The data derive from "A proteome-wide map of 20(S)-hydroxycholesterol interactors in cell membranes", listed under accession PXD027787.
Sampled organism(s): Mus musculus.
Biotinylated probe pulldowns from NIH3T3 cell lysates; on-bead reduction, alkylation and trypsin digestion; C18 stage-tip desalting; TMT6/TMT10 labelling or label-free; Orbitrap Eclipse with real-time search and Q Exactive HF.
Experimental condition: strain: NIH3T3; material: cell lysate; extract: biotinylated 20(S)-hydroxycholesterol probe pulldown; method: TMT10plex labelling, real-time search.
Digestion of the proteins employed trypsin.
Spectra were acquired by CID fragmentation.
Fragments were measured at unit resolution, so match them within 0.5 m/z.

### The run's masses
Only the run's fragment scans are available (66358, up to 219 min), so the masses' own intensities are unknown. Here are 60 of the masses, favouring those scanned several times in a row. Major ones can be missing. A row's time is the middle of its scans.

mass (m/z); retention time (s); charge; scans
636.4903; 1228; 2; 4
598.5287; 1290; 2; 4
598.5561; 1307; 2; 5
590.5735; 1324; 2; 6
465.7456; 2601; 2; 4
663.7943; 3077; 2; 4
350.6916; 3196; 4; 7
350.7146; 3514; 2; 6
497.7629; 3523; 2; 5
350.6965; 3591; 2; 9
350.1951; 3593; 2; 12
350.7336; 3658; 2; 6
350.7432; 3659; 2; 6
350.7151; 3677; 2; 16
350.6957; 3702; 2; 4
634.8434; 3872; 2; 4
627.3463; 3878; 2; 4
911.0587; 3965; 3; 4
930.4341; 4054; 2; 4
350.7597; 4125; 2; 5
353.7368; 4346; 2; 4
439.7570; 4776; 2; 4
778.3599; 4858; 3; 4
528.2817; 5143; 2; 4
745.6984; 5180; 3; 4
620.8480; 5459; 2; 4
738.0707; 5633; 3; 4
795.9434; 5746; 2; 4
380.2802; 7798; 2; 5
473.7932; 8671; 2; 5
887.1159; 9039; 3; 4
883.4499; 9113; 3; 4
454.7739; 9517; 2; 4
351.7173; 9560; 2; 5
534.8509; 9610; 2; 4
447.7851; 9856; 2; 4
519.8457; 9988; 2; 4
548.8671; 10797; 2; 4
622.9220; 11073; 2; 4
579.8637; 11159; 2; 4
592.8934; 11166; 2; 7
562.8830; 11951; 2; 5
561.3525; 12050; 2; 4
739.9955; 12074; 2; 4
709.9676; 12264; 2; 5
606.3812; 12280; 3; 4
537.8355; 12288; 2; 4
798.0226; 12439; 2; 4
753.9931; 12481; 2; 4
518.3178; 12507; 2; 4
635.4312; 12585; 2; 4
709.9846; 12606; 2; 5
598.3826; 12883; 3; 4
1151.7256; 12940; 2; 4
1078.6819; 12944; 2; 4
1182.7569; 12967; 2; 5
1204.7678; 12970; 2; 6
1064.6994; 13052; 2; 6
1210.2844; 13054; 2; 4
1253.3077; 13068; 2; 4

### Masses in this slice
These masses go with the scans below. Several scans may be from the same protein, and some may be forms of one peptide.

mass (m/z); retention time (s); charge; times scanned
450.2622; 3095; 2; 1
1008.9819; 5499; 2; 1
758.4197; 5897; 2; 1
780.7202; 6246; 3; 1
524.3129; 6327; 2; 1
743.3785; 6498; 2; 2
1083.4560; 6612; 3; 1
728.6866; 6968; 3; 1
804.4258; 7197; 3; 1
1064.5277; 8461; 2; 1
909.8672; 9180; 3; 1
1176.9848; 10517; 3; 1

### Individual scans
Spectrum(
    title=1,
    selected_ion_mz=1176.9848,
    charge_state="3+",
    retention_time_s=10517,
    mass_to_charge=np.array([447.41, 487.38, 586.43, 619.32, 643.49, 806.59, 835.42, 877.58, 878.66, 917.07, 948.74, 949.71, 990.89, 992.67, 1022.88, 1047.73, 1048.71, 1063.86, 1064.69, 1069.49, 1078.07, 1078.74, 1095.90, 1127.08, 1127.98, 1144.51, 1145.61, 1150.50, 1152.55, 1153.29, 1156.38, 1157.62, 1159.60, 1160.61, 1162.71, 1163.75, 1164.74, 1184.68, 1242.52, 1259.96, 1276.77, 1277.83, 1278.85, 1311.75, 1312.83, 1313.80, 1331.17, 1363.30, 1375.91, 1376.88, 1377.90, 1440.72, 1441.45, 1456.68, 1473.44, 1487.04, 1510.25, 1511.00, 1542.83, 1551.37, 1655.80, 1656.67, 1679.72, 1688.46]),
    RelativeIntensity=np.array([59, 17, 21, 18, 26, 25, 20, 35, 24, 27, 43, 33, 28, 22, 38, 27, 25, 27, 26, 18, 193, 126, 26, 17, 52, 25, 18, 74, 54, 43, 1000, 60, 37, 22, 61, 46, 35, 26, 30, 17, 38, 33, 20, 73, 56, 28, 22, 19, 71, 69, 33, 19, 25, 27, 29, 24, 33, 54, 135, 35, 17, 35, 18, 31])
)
Proposed sequence: [TMT6plex]-SLGVGYAAVDNPIFYK[TMT6plex]PNTAM[Oxidation]LLGDAK[TMT6plex]
Conf.: 99%
Also possible: nothing close
Protein: NAD(P) transhydrogenase, mitochondrial (Nnt, Q61941)
Annotated peaks:
447.41: y2
487.38: b3
586.43: b4
643.49: b5
806.59: b6
877.58: b7
878.66: b7+i
992.67: y7
1047.73: b9
1078.07: b16²⁺
1078.74: y15²⁺
1162.71: b10
1163.75: b10+i
1276.77: b11
1277.83: b11+i
1375.91: y11
1376.88: y11+i
1487.04: b13

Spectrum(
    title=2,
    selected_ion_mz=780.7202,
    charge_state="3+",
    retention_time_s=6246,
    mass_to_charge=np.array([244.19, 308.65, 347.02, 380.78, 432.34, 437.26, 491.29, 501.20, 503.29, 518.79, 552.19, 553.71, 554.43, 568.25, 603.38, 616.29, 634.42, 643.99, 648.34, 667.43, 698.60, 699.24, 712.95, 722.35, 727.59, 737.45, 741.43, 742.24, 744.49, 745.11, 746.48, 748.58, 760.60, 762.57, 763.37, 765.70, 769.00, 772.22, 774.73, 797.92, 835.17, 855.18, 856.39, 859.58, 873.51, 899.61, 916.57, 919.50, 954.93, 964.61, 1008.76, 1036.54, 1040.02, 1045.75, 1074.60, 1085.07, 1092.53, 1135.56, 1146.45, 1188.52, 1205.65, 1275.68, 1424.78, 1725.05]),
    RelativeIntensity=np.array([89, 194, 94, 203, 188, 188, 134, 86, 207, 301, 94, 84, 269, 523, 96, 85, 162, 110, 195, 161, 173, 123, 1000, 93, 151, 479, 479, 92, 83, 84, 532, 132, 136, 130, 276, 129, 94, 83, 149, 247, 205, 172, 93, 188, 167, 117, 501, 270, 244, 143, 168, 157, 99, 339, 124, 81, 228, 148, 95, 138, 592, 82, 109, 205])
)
Proposed sequence: [TMT6plex]-RDDSGIYVC[Carbamidomethyl]EGINEAGISR
Conf.: 99%
Also possible: nothing close
Protein: Vascular cell adhesion protein 1 (Vcam1, P29533)
Annotated peaks:
244.19: y2-H2O
380.78: b5²⁺
432.34: y4
437.26: b6²⁺
503.29: y5
518.79: b7²⁺
568.25: b8²⁺
603.38: y11²⁺
616.29: b3
643.99: y12-H2O²⁺
648.34: b9²⁺
712.95: b10²⁺
741.43: b11²⁺
746.48: y7
760.60: b5
797.92: b12²⁺
855.18: b13²⁺
859.58: y8
873.51: b6
916.57: y9
919.50: b14²⁺
954.93: b15²⁺
1036.54: b7
1040.02: b17²⁺
1045.75: y10
1074.60: b18-H2O²⁺
1135.56: b8
1205.65: y11
1424.78: b10
1725.05: y16

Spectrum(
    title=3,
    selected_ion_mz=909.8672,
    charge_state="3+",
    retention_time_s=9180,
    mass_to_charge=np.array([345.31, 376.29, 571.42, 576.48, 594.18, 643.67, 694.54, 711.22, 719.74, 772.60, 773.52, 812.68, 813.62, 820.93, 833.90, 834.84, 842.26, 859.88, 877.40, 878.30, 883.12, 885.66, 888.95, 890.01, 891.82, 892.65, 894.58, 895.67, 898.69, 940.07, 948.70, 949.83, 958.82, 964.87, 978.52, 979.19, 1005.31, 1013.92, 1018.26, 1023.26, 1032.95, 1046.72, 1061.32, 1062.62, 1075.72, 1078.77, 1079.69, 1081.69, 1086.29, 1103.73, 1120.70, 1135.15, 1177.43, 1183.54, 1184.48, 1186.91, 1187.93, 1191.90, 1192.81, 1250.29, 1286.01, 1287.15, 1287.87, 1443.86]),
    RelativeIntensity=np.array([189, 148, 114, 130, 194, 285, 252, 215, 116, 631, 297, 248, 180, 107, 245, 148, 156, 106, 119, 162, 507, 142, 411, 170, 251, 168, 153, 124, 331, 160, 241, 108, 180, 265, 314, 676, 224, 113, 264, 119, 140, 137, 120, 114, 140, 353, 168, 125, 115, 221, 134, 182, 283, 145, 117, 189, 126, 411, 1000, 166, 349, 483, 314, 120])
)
Proposed sequence: [TMT6plex]-DPEIQFSGPLEVGK[TMT6plex]PVTVK[TMT6plex]
Conf.: 99%
Also possible: nothing close
Protein: Vascular cell adhesion protein 1 (Vcam1, P29533)
Annotated peaks:
345.31: b1
376.29: y1
571.42: b3
576.48: y3
594.18: y7²⁺
643.67: y8²⁺
772.60: y5
773.52: y5+i
812.68: b5
958.82: y14²⁺
978.52: b14²⁺
1018.26: b15-H2O²⁺
1046.72: b7
1075.72: a8
1103.73: b8
1186.91: y7
1187.93: y7+i
1286.01: y8

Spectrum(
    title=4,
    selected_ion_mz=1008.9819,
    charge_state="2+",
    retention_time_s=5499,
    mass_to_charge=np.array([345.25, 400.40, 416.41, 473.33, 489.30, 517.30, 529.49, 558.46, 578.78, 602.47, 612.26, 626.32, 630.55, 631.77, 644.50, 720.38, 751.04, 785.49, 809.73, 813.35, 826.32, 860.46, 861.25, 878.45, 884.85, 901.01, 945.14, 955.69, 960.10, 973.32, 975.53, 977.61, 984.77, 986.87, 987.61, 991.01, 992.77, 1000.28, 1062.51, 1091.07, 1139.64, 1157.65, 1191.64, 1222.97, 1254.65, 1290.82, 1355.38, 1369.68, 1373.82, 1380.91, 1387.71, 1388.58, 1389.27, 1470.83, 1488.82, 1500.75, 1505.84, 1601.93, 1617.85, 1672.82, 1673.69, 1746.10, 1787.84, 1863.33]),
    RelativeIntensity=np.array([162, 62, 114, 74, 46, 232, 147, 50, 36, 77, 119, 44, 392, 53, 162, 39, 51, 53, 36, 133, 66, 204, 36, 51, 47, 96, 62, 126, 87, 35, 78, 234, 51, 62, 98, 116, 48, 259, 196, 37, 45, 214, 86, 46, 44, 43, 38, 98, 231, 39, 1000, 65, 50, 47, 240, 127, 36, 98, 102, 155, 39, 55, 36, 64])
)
Proposed sequence: [TMT6plex]-DATIPVESDTDDEGAPR
Conf.: 99%
Also possible: nothing close
Protein: 60S ribosomal export protein NMD3 (Nmd3, Q99L48)
Annotated peaks:
345.25: b1
400.40: y4
416.41: b2
489.30: a3
517.30: b3
529.49: y5
602.47: a4
626.32: y6-H2O
630.55: b4
644.50: y6
751.04: y14²⁺
860.46: y8
955.69: b7
975.53: y9
1000.28: prec-H2O²⁺
1062.51: y10
1139.64: b9-H2O
1157.65: b9
1191.64: y11
1369.68: y13-H2O
1373.82: b11
1387.71: y13
1388.58: y13+i
1470.83: b12-H2O
1488.82: b12
1500.75: y14
1601.93: y15
1617.85: b13
1672.82: y16
1673.69: y16+i
1746.10: b15

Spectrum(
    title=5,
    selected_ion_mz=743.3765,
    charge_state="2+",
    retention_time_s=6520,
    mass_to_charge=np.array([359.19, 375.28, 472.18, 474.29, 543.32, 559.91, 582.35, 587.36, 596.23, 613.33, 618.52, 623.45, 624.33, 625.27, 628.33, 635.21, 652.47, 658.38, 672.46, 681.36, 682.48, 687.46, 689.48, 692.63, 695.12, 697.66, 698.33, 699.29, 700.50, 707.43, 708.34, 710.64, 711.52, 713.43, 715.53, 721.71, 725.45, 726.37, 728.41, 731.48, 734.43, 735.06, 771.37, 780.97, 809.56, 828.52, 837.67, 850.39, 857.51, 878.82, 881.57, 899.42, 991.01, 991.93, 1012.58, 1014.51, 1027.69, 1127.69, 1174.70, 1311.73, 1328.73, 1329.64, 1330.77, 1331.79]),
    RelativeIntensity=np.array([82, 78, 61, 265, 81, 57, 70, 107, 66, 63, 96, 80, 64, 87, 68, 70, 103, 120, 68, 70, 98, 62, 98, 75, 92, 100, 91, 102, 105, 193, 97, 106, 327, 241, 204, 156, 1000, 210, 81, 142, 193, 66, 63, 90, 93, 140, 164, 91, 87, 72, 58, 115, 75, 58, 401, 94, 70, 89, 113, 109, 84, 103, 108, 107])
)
Proposed sequence: [TMT6plex]-EDLQLWC[Carbamidomethyl]HR
Conf.: 99%
Also possible: nothing close
Protein: Lysocardiolipin acyltransferase 1 (Lclat1, Q3UN02)
Annotated peaks:
359.19: b1
472.18: y3
474.29: b2
587.36: b3
658.38: y4
687.46: a4
698.33: b4-NH3
715.53: b4
734.43: prec-H2O²⁺
771.37: y5
828.52: b5
881.57: y6-H2O
899.42: y6
1012.58: y7
1014.51: b6
1127.69: y8
1174.70: b7
1311.73: b8

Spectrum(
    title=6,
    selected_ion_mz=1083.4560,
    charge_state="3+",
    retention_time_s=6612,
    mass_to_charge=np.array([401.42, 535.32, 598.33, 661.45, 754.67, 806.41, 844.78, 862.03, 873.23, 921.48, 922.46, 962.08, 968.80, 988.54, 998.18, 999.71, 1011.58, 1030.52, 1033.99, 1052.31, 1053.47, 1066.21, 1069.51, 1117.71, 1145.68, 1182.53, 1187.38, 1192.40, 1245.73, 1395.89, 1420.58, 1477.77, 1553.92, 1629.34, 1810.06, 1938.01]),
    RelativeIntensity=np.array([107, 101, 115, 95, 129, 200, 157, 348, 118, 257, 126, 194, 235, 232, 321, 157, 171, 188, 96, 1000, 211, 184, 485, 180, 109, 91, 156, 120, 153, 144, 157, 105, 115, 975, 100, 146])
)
Proposed sequence: not identified

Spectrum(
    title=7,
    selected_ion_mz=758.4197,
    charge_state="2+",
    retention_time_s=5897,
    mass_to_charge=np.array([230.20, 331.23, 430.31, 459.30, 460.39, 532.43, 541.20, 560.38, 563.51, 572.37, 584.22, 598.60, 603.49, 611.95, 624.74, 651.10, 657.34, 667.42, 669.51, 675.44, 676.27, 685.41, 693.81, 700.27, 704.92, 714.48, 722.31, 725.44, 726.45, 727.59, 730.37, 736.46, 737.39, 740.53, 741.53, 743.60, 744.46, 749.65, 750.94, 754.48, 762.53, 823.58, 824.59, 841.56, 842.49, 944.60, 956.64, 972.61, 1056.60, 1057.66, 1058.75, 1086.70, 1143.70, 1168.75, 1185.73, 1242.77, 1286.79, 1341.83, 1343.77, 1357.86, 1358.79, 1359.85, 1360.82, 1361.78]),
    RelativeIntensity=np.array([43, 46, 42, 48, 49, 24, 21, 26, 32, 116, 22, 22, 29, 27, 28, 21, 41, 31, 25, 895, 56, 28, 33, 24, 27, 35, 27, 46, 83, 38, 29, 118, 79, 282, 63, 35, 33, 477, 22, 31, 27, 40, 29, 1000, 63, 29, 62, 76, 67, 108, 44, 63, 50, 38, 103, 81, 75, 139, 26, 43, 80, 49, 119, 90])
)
Proposed sequence: [TMT6plex]-TQTDSPLNGVVR
Conf.: 99%
Also possible: nothing close
Protein: Vascular cell adhesion protein 1 (Vcam1, P29533)
Annotated peaks:
331.23: b1
430.31: y4
459.30: b2
532.43: a3
560.38: b3
675.44: b4
676.27: b4+i
736.46: y7-H2O
749.65: prec-H2O²⁺
754.48: y7
762.53: b5
823.58: y8-H2O
841.56: y8
944.60: a7
956.64: y9
972.61: b7
1057.66: y10
1086.70: b8
1143.70: b9
1168.75: y11-NH3
1185.73: y11
1242.77: b10
1341.83: b11

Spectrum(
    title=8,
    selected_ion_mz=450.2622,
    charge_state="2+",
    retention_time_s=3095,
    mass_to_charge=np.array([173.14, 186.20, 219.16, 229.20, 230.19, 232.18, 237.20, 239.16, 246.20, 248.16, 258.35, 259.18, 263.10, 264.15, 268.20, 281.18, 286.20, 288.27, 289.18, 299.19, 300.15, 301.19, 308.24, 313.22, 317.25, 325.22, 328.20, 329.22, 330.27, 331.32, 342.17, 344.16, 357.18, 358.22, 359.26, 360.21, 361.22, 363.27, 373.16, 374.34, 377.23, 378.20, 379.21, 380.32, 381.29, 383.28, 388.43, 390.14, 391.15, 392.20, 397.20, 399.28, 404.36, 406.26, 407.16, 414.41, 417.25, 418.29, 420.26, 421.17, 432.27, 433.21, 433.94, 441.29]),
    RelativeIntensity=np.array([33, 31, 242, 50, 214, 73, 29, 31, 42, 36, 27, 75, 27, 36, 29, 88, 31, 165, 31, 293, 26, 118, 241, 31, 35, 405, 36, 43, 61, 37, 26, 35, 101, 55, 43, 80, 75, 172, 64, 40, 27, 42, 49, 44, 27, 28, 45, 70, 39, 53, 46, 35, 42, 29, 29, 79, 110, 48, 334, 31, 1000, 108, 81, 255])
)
Proposed sequence: [Acetyl]-RRLGEAR
Conf.: 25%
Also possible: other (confidence 75%)
Protein: Anks1 protein (Anks1, Q91VR4), if the peptide is right
Annotated peaks:
246.20: y2
357.18: y3-H2O
432.27: y4
433.21: y4+i
441.29: prec-H2O²⁺

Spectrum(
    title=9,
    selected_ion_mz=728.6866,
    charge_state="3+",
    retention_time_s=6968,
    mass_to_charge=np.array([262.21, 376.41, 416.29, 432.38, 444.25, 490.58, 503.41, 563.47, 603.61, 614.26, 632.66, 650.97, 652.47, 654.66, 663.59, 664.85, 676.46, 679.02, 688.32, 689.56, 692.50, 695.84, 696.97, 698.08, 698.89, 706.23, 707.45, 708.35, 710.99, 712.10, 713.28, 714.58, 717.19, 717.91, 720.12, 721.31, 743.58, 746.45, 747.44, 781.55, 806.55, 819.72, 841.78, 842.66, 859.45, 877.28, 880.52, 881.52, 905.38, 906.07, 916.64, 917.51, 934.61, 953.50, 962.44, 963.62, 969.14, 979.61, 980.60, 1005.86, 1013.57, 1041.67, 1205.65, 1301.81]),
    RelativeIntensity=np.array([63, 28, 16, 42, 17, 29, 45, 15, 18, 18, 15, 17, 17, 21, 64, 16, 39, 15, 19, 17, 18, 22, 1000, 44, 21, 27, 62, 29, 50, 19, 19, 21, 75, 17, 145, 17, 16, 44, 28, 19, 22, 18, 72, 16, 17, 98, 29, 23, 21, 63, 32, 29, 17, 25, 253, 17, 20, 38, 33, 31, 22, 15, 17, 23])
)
Against scan 2, the neutral mass is about 156.10 Da lighter. The peaks in common include scan 2's y5, y7, y9 and y11. Shifted by that mass, divided by the ion's charge: scan 2's b7 to 880.52 (b6 here), b8 to 979.61 (b7 here), b11²⁺ to 663.59 (b10²⁺ here), b12²⁺ to 720.12 (b11²⁺ here), b15²⁺ to 877.28 (b14²⁺ here).
Proposed sequence: [TMT6plex]-DDSGIYVC[Carbamidomethyl]EGINEAGISR
Conf.: 90%
Also possible: nothing close
Protein: Vascular cell adhesion protein 1 (Vcam1, P29533)
Annotated peaks:
262.21: y2
503.41: y5
663.59: b10²⁺
710.99: b11-H2O²⁺
720.12: b11²⁺
746.45: y7
877.28: b14²⁺
880.52: b6
916.64: y9
962.44: b16²⁺
979.61: b7
1205.65: y11

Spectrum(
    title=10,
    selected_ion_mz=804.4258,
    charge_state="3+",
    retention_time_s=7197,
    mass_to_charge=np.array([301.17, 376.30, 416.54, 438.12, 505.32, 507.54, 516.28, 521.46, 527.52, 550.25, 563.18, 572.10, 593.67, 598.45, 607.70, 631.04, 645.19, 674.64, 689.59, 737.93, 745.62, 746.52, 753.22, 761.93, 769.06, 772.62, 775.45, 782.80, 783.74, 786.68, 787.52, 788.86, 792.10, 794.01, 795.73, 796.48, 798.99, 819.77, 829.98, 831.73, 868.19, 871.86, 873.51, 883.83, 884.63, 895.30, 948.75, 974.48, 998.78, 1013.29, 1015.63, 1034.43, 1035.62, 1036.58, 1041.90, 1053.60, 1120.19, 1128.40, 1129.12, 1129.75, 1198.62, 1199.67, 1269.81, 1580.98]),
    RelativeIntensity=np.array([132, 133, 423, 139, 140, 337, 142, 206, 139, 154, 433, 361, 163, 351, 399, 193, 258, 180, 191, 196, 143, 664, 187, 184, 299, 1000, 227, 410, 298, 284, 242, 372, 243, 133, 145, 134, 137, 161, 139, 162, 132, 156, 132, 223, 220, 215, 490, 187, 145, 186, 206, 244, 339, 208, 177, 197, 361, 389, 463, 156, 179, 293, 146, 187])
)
Proposed sequence: [TMT6plex]-DK[TMT6plex]EPLTAYNFEEQVNR
Conf.: 99%
Also possible: nothing close
Protein: Multiple inositol polyphosphate phosphatase 1 (Minpp1, Q9Z2L6)
Annotated peaks:
416.54: b3²⁺
516.28: y4
521.46: b5²⁺
572.10: b6²⁺
607.70: b7²⁺
645.19: y5
819.77: b10²⁺
883.83: b11²⁺
948.75: b12²⁺
1034.43: y15²⁺
1035.62: y8
1036.58: y8+i
1198.62: y9

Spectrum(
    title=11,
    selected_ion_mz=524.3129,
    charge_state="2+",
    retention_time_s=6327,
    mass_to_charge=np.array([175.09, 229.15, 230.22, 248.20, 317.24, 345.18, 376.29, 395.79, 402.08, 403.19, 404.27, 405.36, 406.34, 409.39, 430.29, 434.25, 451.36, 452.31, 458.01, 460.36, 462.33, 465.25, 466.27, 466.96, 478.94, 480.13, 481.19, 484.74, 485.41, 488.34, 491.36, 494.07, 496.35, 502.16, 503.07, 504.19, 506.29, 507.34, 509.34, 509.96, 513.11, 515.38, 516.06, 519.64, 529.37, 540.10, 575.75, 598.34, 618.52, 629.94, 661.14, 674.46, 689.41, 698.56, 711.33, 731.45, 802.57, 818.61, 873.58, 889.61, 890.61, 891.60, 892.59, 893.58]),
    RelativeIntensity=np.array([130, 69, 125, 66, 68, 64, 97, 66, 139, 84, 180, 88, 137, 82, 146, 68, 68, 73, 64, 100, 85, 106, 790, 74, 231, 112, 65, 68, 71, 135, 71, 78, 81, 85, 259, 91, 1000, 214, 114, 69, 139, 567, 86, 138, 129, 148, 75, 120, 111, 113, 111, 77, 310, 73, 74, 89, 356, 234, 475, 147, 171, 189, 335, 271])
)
Proposed sequence: [TMT6plex]-SLVC[Carbamidomethyl]LAR
Conf.: 99%
Also possible: nothing close
Protein: Vascular cell adhesion protein 1 (Vcam1, P29533)
Annotated peaks:
175.09: y1
229.15: y2-NH3
317.24: b1
430.29: b2
515.38: prec-H2O²⁺
529.37: b3
689.41: b4
731.45: y6
802.57: b5
873.58: b6

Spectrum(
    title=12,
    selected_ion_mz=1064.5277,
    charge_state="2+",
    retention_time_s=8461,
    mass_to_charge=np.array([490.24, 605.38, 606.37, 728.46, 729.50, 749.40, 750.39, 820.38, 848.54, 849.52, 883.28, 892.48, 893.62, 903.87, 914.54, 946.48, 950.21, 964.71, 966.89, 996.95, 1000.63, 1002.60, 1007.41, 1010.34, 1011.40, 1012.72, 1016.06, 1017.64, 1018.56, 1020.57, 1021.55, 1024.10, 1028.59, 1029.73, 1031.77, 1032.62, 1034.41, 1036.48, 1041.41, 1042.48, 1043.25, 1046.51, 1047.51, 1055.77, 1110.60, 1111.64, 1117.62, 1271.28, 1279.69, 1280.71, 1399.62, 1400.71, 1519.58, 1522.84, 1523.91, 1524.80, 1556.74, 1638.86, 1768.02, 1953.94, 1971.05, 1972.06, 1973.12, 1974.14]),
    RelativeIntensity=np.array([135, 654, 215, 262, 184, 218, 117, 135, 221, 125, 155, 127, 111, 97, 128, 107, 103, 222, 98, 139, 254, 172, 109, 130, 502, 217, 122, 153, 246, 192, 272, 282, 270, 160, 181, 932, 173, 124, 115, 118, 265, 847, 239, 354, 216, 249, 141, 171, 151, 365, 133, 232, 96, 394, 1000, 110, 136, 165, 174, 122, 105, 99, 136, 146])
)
Proposed sequence: [TMT6plex]-MEDSGVYVC[Carbamidomethyl]EGVNLIGR isolated at M+1
Conf.: 45%
Also possible: [TMT6plex]-MEDSGVYVC[Carbamidomethyl]EGVN[Deamidated]LIGR (confidence 30%); other (confidence 25%)
A deamidated peptide is hard to tell from a heavier isotope of the unmodified one.
Protein: Vascular cell adhesion protein 1 (Vcam1, P29533), if the peptide is right
Annotated peaks for the first candidate:
490.24: b2
605.38: b3
606.37: b3+i
728.46: y7
749.40: b5
750.39: b5+i
820.38: a6
848.54: b6
849.52: b6+i
1011.40: b7
1017.64: y9
1110.60: b8
1279.69: y11
1399.62: b10
1522.84: y14

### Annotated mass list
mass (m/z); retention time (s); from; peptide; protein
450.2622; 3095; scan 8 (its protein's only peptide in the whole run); [Acetyl]-RRLGEAR (only a guess); Anks1, if the peptide is right (rests on one peptide)
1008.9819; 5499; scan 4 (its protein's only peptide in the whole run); [TMT6plex]-DATIPVESDTDDEGAPR; Nmd3 (rests on one peptide)
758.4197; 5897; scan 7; [TMT6plex]-TQTDSPLNGVVR; Vcam1
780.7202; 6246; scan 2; [TMT6plex]-RDDSGIYVC[Carbamidomethyl]EGINEAGISR; Vcam1
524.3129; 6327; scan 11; [TMT6plex]-SLVC[Carbamidomethyl]LAR; Vcam1
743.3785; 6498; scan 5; [TMT6plex]-EDLQLWC[Carbamidomethyl]HR; Lclat1
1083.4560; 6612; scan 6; unknown; -
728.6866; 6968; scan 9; [TMT6plex]-DDSGIYVC[Carbamidomethyl]EGINEAGISR; Vcam1
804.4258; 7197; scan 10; [TMT6plex]-DK[TMT6plex]EPLTAYNFEEQVNR; Minpp1
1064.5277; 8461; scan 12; [TMT6plex]-MEDSGVYVC[Carbamidomethyl]EGVNLIGR isolated at M+1 (only a guess); Vcam1, if the peptide is right
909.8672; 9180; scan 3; [TMT6plex]-DPEIQFSGPLEVGK[TMT6plex]PVTVK[TMT6plex]; Vcam1
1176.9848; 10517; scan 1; [TMT6plex]-SLGVGYAAVDNPIFYK[TMT6plex]PNTAM[Oxidation]LLGDAK[TMT6plex]; Nnt

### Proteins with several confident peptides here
- Scans 2, 3, 7, 9 and 11: 5 peptides of Vascular cell adhesion protein 1 (Vcam1, P29533). These scans cover residues 118-136, 349-360, 480-486 and 571-589 of its 739 residues. Scan 12 may belong here too.